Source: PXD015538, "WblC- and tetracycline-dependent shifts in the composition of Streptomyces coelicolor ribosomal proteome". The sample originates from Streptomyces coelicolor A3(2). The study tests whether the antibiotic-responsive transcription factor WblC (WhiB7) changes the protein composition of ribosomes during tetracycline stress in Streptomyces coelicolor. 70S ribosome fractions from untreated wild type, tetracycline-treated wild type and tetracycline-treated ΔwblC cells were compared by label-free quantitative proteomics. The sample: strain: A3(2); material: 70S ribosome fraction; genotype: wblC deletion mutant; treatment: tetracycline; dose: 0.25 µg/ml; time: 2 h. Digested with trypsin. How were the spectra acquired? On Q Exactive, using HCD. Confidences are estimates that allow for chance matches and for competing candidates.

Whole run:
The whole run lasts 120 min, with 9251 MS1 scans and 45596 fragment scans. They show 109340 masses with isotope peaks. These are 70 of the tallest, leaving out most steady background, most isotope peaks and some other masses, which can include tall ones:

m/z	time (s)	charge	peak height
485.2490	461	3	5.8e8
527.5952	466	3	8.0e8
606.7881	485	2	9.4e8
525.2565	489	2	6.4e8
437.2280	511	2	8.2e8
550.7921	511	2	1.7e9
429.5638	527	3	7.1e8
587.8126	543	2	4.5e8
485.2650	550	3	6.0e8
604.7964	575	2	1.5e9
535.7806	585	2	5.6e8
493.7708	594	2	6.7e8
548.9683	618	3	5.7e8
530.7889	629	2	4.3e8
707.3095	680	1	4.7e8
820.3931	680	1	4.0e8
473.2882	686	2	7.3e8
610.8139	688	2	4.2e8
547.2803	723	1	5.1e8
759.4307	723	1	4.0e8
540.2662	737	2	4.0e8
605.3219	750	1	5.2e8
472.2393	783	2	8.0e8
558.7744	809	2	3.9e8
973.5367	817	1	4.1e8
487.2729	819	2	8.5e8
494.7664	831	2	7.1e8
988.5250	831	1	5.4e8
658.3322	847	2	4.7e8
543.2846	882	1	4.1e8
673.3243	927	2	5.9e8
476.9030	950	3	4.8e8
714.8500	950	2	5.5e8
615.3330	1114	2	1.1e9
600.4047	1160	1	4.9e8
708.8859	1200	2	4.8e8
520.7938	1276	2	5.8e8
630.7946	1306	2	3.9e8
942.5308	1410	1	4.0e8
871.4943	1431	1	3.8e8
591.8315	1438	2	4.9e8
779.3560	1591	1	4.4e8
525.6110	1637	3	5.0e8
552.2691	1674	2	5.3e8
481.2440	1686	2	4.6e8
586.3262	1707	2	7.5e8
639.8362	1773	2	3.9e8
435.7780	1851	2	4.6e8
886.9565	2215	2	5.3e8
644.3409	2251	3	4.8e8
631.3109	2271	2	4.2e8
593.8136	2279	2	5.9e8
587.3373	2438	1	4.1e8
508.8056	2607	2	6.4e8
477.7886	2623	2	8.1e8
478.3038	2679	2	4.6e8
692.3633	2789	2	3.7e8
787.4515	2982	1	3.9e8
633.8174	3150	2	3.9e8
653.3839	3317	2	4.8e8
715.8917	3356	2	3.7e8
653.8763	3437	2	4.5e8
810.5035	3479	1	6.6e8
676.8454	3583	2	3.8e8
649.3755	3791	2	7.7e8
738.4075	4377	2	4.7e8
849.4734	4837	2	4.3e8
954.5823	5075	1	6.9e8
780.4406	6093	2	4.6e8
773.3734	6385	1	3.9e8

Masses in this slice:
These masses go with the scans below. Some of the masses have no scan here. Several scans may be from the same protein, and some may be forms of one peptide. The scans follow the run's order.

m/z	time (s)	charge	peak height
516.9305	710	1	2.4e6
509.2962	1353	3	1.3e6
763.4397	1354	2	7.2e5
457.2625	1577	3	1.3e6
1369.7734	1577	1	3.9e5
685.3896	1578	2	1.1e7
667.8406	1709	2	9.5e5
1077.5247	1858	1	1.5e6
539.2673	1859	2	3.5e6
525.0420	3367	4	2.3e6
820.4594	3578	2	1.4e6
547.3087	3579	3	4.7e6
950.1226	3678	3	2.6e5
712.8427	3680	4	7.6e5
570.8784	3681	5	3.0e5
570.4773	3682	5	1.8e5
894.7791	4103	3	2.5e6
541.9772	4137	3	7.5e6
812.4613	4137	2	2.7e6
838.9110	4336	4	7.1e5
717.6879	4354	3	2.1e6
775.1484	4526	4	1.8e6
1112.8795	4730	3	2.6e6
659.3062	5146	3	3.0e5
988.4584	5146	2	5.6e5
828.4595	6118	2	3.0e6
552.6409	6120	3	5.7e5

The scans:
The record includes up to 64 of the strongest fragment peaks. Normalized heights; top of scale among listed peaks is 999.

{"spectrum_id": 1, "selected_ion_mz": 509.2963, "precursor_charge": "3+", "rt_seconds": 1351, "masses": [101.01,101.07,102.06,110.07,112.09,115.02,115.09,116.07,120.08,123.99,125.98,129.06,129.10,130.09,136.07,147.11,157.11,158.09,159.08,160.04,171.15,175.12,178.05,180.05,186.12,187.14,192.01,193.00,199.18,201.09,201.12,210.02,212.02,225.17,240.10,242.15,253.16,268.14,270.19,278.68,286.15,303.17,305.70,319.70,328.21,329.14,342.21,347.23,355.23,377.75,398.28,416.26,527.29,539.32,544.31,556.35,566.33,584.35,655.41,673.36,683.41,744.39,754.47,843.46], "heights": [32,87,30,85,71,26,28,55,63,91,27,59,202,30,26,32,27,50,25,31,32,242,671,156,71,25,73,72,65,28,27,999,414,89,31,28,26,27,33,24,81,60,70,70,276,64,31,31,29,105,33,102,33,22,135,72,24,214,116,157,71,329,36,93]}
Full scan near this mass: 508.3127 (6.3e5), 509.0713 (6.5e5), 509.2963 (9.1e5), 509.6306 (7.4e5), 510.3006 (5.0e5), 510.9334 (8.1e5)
Top hit: RLKGEVVAEQLQR (99%)
From: Uncharacterized RNA methyltransferase SCO5901 (SCO5901, O54099)
Interpreted peaks:
744.39: y6
175.12: y1
584.35: b5
673.36: y5
544.31: y4
416.26: y3
843.46: y7
101.07: immonium Q
286.15: y2-NH3
556.35: a5
683.41: b6
112.09: immonium R-NH3
329.14: internal AEQ
303.17: y2
158.09: y1-NH3
527.29: y4-NH3
270.19: b2
398.28: b3
342.21: b6(2+)
102.06: immonium E
157.11: y1-H2O
253.16: b2-NH3
566.33: b5-H2O

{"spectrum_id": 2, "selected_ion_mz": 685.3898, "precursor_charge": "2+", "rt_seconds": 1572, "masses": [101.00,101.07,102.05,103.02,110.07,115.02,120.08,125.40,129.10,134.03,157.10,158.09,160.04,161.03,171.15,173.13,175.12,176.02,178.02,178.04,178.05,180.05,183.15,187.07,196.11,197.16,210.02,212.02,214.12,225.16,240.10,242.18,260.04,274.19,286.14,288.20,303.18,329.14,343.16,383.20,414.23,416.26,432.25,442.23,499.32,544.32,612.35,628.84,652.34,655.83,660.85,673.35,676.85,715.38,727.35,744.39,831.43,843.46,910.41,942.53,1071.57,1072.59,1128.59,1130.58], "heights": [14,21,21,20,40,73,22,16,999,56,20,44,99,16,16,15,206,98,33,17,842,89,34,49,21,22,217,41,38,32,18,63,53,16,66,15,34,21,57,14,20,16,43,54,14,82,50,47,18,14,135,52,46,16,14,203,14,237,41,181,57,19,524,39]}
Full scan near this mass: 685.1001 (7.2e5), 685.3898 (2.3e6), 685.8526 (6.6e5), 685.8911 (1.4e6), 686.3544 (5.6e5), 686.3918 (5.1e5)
Against scan 1, this peptide measures about 156.10 Da lighter. Recurring here: scan 1's y1, y2, y3, y4, y5, y6 and y7. Shifted by that mass: scan 1's b3 to 242.18 (b2 here).
Top hit: LKGEVVAEQLQR (99%)
From: Uncharacterized RNA methyltransferase SCO5901 (SCO5901, O54099)
Interpreted peaks:
1128.59: y10
843.46: y7
175.12: y1
744.39: y6
942.53: y8
544.32: y4
286.14: internal GEV
242.18: b2
1071.57: y9
442.23: internal AEQL
673.35: y5
628.84: y11(2+)
158.09: y1-NH3
303.18: y2
225.16: b2-NH3
101.07: immonium Q
329.14: internal AEQ
102.05: immonium E
414.23: internal KGEV
416.26: y3

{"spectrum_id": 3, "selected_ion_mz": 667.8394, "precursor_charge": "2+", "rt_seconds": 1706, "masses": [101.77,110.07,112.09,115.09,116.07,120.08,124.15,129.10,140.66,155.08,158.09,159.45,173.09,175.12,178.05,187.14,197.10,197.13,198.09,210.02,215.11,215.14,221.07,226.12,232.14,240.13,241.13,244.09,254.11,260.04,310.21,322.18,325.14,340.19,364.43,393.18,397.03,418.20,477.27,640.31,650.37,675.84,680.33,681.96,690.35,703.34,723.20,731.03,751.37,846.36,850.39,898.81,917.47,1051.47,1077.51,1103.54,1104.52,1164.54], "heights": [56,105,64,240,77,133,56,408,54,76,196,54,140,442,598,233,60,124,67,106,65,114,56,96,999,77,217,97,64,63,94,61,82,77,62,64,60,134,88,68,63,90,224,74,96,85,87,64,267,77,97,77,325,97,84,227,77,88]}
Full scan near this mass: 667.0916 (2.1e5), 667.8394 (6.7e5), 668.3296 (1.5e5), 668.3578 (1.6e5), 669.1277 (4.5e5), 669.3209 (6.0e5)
Top hit: TRVQFAVDADGR (90%)
From: Uncharacterized RNA methyltransferase SCO5901 (SCO5901, O54099)
Interpreted peaks:
232.14: y2
175.12: y1
917.47: b8
1103.54: b10
241.13: b2-NH3
158.09: y1-NH3
418.20: y4
120.08: immonium F
244.09: internal ADG
850.39: y8
1077.51: y10
340.19: b3-NH3
215.11: y2-NH3
112.09: immonium R-NH3

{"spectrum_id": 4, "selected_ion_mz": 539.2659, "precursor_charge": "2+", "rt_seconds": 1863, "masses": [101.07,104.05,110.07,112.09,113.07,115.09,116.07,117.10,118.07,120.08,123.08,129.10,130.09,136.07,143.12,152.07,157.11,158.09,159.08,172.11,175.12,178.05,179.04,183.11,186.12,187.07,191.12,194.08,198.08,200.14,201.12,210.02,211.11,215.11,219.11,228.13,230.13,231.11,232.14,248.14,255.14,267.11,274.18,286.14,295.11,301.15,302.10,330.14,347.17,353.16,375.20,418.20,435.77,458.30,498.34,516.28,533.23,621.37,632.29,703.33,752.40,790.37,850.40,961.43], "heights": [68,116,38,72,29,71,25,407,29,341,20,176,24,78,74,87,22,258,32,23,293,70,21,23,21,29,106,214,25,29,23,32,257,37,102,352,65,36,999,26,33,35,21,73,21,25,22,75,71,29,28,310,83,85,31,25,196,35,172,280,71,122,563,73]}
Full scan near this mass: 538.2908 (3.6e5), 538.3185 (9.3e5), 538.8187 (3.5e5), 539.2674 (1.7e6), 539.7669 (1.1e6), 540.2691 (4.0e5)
Compared with scan 3, the neutral mass is about 257.15 Da lighter. Recurring here: that scan's y1, y2, y4 and y8.
Top hit: VQFAVDADGR (99%)
From: Uncharacterized RNA methyltransferase SCO5901 (SCO5901, O54099)
Interpreted peaks:
232.14: y2
850.40: y8
228.13: b2
120.08: immonium F
418.20: y4
175.12: y1
703.33: y7
158.09: y1-NH3
211.11: b2-NH3
533.23: y5
632.29: y6
191.12: internal FA-CO
219.11: internal FA
330.14: y3-NH3
961.43: y9-NH3
112.09: immonium R-NH3
347.17: y3
101.07: immonium Q
215.11: y2-NH3
159.08: internal DA-CO
187.07: internal DA
200.14: a2
375.20: b3
157.11: y1-H2O
302.10: internal DAD

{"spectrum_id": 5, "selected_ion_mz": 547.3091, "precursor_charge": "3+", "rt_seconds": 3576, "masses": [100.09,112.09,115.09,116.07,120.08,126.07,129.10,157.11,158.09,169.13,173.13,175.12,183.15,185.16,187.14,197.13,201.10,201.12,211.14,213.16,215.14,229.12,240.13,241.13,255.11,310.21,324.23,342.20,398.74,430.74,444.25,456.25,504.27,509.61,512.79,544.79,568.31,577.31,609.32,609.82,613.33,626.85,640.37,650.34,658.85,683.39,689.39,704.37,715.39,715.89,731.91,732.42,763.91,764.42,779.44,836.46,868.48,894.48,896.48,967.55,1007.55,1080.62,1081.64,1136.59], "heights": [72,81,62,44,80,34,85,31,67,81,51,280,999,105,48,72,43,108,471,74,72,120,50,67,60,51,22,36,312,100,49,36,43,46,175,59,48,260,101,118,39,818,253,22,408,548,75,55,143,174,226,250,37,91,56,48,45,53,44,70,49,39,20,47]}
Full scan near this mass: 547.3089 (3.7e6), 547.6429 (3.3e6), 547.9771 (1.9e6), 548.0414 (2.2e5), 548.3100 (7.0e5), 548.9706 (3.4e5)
Top hit: LPIVELDRPVSVM(ox)R (99%)
From: Uncharacterized RNA methyltransferase SCO5901 (SCO5901, O54099)
Interpreted peaks:
183.15: a2
626.85: y11-CH4SO(2+)
683.39: y12-CH4SO(2+)
211.14: b2
658.85: y11(2+)
398.74: y7-CH4SO(2+)
175.12: y1
577.31: y10-CH4SO(2+)
640.37: y6-CH4SO
732.42: y13-CH4SO(2+) iso1
731.91: y13-CH4SO(2+)
512.79: y9-CH4SO(2+)
715.89: y12(2+) iso1
715.39: y12(2+)
609.82: y10(2+) iso1
609.32: y10(2+)
430.74: y7(2+)
112.09: immonium R-NH3
158.09: y1-NH3
544.79: y9(2+)
704.37: y6
310.21: internal PIV
444.25: y4-CH4SO
509.61: y13(3+)
763.91: y13(2+)
342.20: internal IVE
157.11: y1-H2O
324.23: b3
650.34: y11-NH3(2+)

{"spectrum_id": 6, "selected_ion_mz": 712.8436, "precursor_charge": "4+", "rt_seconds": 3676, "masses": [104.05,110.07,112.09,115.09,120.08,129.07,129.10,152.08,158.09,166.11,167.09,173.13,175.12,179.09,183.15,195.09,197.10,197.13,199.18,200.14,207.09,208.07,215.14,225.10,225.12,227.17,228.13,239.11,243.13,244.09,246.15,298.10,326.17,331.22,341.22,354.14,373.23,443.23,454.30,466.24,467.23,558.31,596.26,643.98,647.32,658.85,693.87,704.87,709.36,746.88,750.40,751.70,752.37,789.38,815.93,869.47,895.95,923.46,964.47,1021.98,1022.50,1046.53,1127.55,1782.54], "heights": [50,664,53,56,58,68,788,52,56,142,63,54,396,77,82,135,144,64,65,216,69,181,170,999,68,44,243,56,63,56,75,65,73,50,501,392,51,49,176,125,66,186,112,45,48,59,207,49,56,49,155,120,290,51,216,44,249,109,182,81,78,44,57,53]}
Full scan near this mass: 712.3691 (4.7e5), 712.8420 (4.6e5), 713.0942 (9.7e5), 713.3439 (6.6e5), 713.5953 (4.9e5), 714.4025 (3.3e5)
Top hit: SHEIEPIDHC(cam)MIAAEGVSELGIERR (99%)
From: Uncharacterized RNA methyltransferase SCO5901 (SCO5901, O54099)
Interpreted peaks:
225.10: b2
110.07: immonium H
175.12: y1
354.14: b3
895.95: y16(2+)
815.93: y15(2+)
693.87: y13(2+)
558.31: y10(2+)
964.47: y17(2+)
215.14: internal EI-CO
750.40: y14(2+)
197.10: a2
166.11: y2(2+)
751.70: y20(3+)
596.26: b5
1021.98: y18(2+)
326.17: internal PID
207.09: b2-H2O
467.23: b4
298.10: internal HC(cam)
243.13: internal EI
158.09: y1-NH3
112.09: immonium R-NH3
104.05: immonium M
331.22: y2
443.23: y3-NH3

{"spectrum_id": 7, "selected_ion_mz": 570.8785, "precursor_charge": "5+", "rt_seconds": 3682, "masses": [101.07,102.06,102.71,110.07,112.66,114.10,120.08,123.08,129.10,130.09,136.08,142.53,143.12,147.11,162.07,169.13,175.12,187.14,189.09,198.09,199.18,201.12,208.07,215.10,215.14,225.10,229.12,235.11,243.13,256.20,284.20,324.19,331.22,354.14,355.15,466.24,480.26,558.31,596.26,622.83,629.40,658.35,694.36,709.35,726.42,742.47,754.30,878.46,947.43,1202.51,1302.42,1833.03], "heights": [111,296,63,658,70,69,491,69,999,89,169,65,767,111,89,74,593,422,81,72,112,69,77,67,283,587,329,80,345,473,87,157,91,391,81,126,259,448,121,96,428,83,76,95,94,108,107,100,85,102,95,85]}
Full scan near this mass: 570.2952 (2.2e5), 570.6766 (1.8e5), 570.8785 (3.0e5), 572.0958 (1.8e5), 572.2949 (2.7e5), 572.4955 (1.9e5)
Top hit: SHEIEPIDHC(cam)MIAAEGVSELGIERR with an M+2 precursor (90%)
From: Uncharacterized RNA methyltransferase SCO5901 (SCO5901, O54099)
Interpreted peaks:
110.07: immonium H
175.12: y1
225.10: b2
558.31: y10(2+)
354.14: b3
102.06: immonium E
480.26: y8(2+)
596.26: b5
754.30: internal PIDHC(cam)M
622.83: y11(2+)
726.42: y6-NH3
331.22: y2
284.20: internal LGI
658.35: y12(2+)

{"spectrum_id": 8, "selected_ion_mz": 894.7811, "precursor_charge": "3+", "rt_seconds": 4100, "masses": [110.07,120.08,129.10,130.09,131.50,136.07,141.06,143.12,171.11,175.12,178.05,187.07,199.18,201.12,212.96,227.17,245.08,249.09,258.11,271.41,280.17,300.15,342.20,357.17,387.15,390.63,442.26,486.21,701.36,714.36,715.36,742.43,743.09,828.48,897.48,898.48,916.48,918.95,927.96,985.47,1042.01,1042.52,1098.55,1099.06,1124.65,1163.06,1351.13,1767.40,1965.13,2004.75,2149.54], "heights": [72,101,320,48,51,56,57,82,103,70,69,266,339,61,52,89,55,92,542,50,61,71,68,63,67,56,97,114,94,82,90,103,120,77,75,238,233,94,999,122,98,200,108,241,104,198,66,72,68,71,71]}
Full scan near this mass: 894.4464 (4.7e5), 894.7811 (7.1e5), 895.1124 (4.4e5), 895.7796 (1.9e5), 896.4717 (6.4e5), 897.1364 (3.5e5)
Top hit: ADAVEILDPSKDRIEAPC(cam)PFAGPGR with an M+1 precursor (90%)
From: Uncharacterized RNA methyltransferase SCO5901 (SCO5901, O54099)
Interpreted peaks:
927.96: y17(2+)
258.11: b3
199.18: internal IL-CO
187.07: b2
1042.52: y19(2+) iso1
1163.06: y21(2+)
985.47: y18(2+)
486.21: b5
1098.55: y20(2+)
171.11: internal AV
120.08: immonium F
1042.01: y19(2+)
918.95: y17-H2O(2+)
701.36: y7
227.17: internal IL
714.36: y13(2+)
143.12: internal AV-CO
300.15: internal AVE
175.12: y1
342.20: internal VEI
357.17: b4

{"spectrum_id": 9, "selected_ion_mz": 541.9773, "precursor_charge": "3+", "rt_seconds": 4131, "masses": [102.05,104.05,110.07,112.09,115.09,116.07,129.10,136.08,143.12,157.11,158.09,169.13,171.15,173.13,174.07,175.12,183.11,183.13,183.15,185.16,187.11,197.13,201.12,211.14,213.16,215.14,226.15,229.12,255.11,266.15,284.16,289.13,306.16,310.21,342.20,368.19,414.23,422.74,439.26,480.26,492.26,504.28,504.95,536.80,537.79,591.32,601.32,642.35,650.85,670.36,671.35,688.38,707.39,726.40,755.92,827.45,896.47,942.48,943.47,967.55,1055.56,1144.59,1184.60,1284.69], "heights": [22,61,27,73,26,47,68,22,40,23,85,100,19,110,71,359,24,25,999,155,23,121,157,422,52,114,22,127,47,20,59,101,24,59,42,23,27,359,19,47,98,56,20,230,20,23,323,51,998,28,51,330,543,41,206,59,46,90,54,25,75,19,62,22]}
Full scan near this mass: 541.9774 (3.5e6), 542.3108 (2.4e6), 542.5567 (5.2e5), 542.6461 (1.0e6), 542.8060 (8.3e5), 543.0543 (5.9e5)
Compared with scan 5, the neutral mass is about 16.00 Da lighter. The peaks in common include scan 5's b2 and y1. Moved by the same mass, divided by the ion's charge: that scan's y6 to 688.38, y7(2+) to 422.74, y9(2+) to 536.80, y10(2+) to 601.32, y11(2+) to 650.85.
Top hit: LPIVELDRPVSVMR (99%)
From: Uncharacterized RNA methyltransferase SCO5901 (SCO5901, O54099)
Interpreted peaks:
183.15: a2
650.85: y11(2+)
707.39: y12(2+)
211.14: b2
175.12: y1
422.74: y7(2+)
688.38: y6
601.32: y10(2+)
536.80: y9(2+)
755.92: y13(2+)
201.12: internal VE-CO
185.16: internal IV-CO
229.12: internal VE
197.13: internal PV
289.13: y2-NH3
169.13: internal PV-CO
492.26: y4
942.48: y8-NH3
158.09: y1-NH3
1055.56: y9-NH3
112.09: immonium R-NH3
1184.60: y10-NH3
104.05: immonium M
284.16: internal PVS
310.21: internal PIV
827.45: y7-NH3
504.28: y13(3+)
213.16: internal IV
671.35: y6-NH3
480.26: y8(2+)
342.20: internal IVE
670.36: y6-H2O
414.23: y7-NH3(2+)
306.16: y2
187.11: internal VS
157.11: y1-H2O
591.32: y5
102.05: immonium E
266.15: internal PVS-H2O

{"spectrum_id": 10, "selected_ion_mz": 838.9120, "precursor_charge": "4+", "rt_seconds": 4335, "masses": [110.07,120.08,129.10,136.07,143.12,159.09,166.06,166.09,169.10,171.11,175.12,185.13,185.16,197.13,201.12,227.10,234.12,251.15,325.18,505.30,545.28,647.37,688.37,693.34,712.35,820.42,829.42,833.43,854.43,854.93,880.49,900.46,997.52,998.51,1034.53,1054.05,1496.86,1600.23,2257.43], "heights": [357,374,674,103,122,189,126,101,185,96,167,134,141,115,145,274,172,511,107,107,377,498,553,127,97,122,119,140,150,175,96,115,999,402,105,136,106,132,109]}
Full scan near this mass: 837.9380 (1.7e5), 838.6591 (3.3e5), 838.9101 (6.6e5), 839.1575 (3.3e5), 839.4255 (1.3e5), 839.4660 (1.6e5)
Top hit: LAGLTPEEAGWDGTVM(ox)PAEGDKLPAGQVPSWR with an M+1 precursor (50%) or LAGLTPEEAGW(ox)DGTVMPAEGDKLPAGQVPSWR with an M+1 precursor (10%) or anything else (40%)
These differ only in where the modification sits.
From: Uncharacterized RNA methyltransferase SCO5901 (SCO5901, O54099), if the peptide is right
Interpreted peaks (best match):
997.52: y9
545.28: y4
159.09: immonium W
854.93: y16(2+) iso1
175.12: y1
854.43: y16(2+)
185.13: b2
829.42: y7
900.46: y8
325.18: internal QVP

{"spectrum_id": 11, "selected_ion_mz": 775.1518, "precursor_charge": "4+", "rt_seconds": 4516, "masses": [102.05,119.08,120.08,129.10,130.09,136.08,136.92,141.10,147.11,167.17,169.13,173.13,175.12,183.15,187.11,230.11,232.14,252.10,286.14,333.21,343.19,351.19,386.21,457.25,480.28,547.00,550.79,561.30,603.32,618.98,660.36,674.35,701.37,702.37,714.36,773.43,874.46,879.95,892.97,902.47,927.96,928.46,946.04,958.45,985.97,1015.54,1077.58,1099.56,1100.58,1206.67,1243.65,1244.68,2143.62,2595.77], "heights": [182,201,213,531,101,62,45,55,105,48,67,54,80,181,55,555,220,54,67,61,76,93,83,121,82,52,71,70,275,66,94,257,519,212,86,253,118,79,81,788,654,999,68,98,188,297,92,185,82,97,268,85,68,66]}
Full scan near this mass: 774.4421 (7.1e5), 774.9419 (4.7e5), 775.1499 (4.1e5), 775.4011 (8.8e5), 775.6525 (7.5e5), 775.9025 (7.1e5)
Top hit: FLRADAVEILDPSKDRIEAPC(cam)PFAGPGR (90%)
From: Uncharacterized RNA methyltransferase SCO5901 (SCO5901, O54099)
Interpreted peaks:
928.46: y17(2+) iso1
902.47: b8
927.96: y17(2+)
701.37: y7
1015.54: b9
603.32: b5
1243.65: b11
674.35: b6
773.43: b7
232.14: y2
120.08: immonium F
102.05: immonium E
457.25: y5
958.45: y9
351.19: y7(2+)
714.36: y13(2+)
386.21: y4
175.12: y1
286.14: internal DAV
618.98: y17(3+)

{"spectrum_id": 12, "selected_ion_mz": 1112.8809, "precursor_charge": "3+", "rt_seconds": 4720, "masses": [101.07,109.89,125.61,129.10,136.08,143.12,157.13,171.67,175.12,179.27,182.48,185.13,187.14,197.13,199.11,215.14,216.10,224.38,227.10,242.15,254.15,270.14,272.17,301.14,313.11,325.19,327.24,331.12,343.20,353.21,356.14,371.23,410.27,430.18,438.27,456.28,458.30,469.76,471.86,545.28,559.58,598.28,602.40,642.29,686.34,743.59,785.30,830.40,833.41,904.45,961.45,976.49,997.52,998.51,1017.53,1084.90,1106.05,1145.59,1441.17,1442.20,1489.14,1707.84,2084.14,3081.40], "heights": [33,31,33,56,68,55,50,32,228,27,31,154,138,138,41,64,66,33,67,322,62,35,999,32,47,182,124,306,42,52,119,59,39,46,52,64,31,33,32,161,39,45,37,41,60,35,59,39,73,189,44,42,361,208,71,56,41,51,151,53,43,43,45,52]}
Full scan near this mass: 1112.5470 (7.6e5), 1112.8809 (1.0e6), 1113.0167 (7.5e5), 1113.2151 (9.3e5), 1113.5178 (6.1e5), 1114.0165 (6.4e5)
Top hit: LAGLTPEEAGWDGTVMPAEGDKLPAGQVPSWR with an M+1 precursor (55%) or anything else (45%)
From: Uncharacterized RNA methyltransferase SCO5901 (SCO5901, O54099), if the peptide is right
Interpreted peaks:
997.52: y9
242.15: b3
175.12: y1
325.19: internal QVP
545.28: y4
185.13: b2
356.14: internal PEE
456.28: b5
438.27: b5-H2O
157.13: a2
598.28: internal PAEGDK
1707.84: b17-H2O
343.20: internal AGLT
1106.05: y21(2+)
410.27: internal KLPA
101.07: immonium Q

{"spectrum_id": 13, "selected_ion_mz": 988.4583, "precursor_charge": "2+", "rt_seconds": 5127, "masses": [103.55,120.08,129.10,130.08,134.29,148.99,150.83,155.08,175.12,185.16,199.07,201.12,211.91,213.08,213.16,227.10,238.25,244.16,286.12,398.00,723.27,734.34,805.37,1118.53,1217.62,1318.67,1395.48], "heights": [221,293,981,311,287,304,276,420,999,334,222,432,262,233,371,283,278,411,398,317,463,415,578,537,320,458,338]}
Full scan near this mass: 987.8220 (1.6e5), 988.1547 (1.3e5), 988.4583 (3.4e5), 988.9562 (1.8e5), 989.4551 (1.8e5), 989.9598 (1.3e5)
Top hit: DWPGMATVEAIAATGSQDR (90%)
From: Uncharacterized RNA methyltransferase SCO5901 (SCO5901, O54099)
Interpreted peaks:
175.12: y1
805.37: y8
1118.53: y11
1318.67: y13
734.34: y7
286.12: internal PGM
1217.62: y12

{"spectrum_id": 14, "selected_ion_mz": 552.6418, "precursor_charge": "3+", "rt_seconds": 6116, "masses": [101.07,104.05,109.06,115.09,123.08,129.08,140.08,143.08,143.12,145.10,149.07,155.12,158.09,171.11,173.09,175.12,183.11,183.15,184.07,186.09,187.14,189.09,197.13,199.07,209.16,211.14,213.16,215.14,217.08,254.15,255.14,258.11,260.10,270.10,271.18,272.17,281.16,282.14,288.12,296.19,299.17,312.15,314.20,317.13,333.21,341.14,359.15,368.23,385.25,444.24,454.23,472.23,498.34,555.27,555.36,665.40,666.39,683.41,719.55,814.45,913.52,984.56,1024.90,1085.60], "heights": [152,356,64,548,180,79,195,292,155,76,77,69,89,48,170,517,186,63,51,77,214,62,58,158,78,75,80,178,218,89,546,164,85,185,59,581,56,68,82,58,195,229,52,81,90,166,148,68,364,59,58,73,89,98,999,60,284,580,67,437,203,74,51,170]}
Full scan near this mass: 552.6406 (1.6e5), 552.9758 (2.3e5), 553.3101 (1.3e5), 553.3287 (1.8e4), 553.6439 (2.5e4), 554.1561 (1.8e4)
Top hit: AADTLVTAVMQGLLPR (99%)
From: Uncharacterized RNA methyltransferase SCO5901 (SCO5901, O54099)
Interpreted peaks:
555.36: y5
272.17: y2
683.41: y6
115.09: a2
255.14: y2-NH3
175.12: y1
814.45: y7
385.25: y3
104.05: immonium M
143.08: b2
666.39: y6-NH3
217.08: internal DT
187.14: internal TL-CO
913.52: y8
299.17: internal QGL
270.10: internal ADT-H2O
215.14: internal TL
173.09: internal TA
1085.60: y10
341.14: b4-H2O
258.11: b3
199.07: internal DT-H2O
143.12: internal AV-CO
101.07: immonium Q
359.15: b4
498.34: y4
158.09: y1-NH3
260.10: internal MQ
288.12: internal ADT
317.13: internal MQG
213.16: internal LV
186.09: internal QG
145.10: internal TA-CO
211.14: internal LP
984.56: y9
472.23: b5
368.23: y3-NH3
183.15: internal LP-CO
189.09: internal DT-CO
444.24: a5
197.13: internal TL-H2O
454.23: b5-H2O
296.19: internal TLV-H2O
314.20: internal TLV
171.11: internal AV

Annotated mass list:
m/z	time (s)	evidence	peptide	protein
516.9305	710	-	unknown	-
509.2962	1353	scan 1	RLKGEVVAEQLQR	SCO5901
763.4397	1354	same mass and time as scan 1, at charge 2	RLKGEVVAEQLQR	SCO5901
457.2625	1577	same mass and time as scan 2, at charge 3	LKGEVVAEQLQR	SCO5901
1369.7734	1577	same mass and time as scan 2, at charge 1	LKGEVVAEQLQR	SCO5901
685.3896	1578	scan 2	LKGEVVAEQLQR	SCO5901
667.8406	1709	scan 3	TRVQFAVDADGR	SCO5901
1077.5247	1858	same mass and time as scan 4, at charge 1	VQFAVDADGR	SCO5901
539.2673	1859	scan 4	VQFAVDADGR	SCO5901
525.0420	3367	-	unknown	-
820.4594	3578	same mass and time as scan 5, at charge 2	LPIVELDRPVSVM(ox)R	SCO5901
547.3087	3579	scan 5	LPIVELDRPVSVM(ox)R	SCO5901
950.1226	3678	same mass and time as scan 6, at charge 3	SHEIEPIDHC(cam)MIAAEGVSELGIERR	SCO5901
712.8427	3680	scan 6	SHEIEPIDHC(cam)MIAAEGVSELGIERR	SCO5901
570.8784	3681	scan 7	SHEIEPIDHC(cam)MIAAEGVSELGIERR with an M+2 precursor	SCO5901
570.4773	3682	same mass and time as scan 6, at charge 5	SHEIEPIDHC(cam)MIAAEGVSELGIERR	SCO5901
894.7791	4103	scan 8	ADAVEILDPSKDRIEAPC(cam)PFAGPGR with an M+1 precursor	SCO5901
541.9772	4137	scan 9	LPIVELDRPVSVMR	SCO5901
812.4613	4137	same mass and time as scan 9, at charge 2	LPIVELDRPVSVMR	SCO5901
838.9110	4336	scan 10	LAGLTPEEAGWDGTVM(ox)PAEGDKLPAGQVPSWR with an M+1 precursor (only a guess)	SCO5901, if the peptide is right
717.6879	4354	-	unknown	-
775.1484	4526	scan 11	FLRADAVEILDPSKDRIEAPC(cam)PFAGPGR	SCO5901
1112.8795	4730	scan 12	LAGLTPEEAGWDGTVMPAEGDKLPAGQVPSWR with an M+1 precursor (uncertain)	SCO5901, if the peptide is right
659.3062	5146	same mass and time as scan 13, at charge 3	DWPGMATVEAIAATGSQDR	SCO5901
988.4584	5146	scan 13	DWPGMATVEAIAATGSQDR	SCO5901
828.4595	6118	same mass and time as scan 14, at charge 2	AADTLVTAVMQGLLPR	SCO5901
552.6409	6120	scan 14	AADTLVTAVMQGLLPR	SCO5901

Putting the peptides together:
- Scans 1, 2, 3, 4, 5, 6, 7, 8, 9, 11, 13 and 14: 10 peptides of Uncharacterized RNA methyltransferase SCO5901 (SCO5901, O54099). These scans cover residues 77-104, 120-132, 165-176, 184-227, 239-252 and 292-307 of its 458 residues. Scans 10 and 12 may belong here too.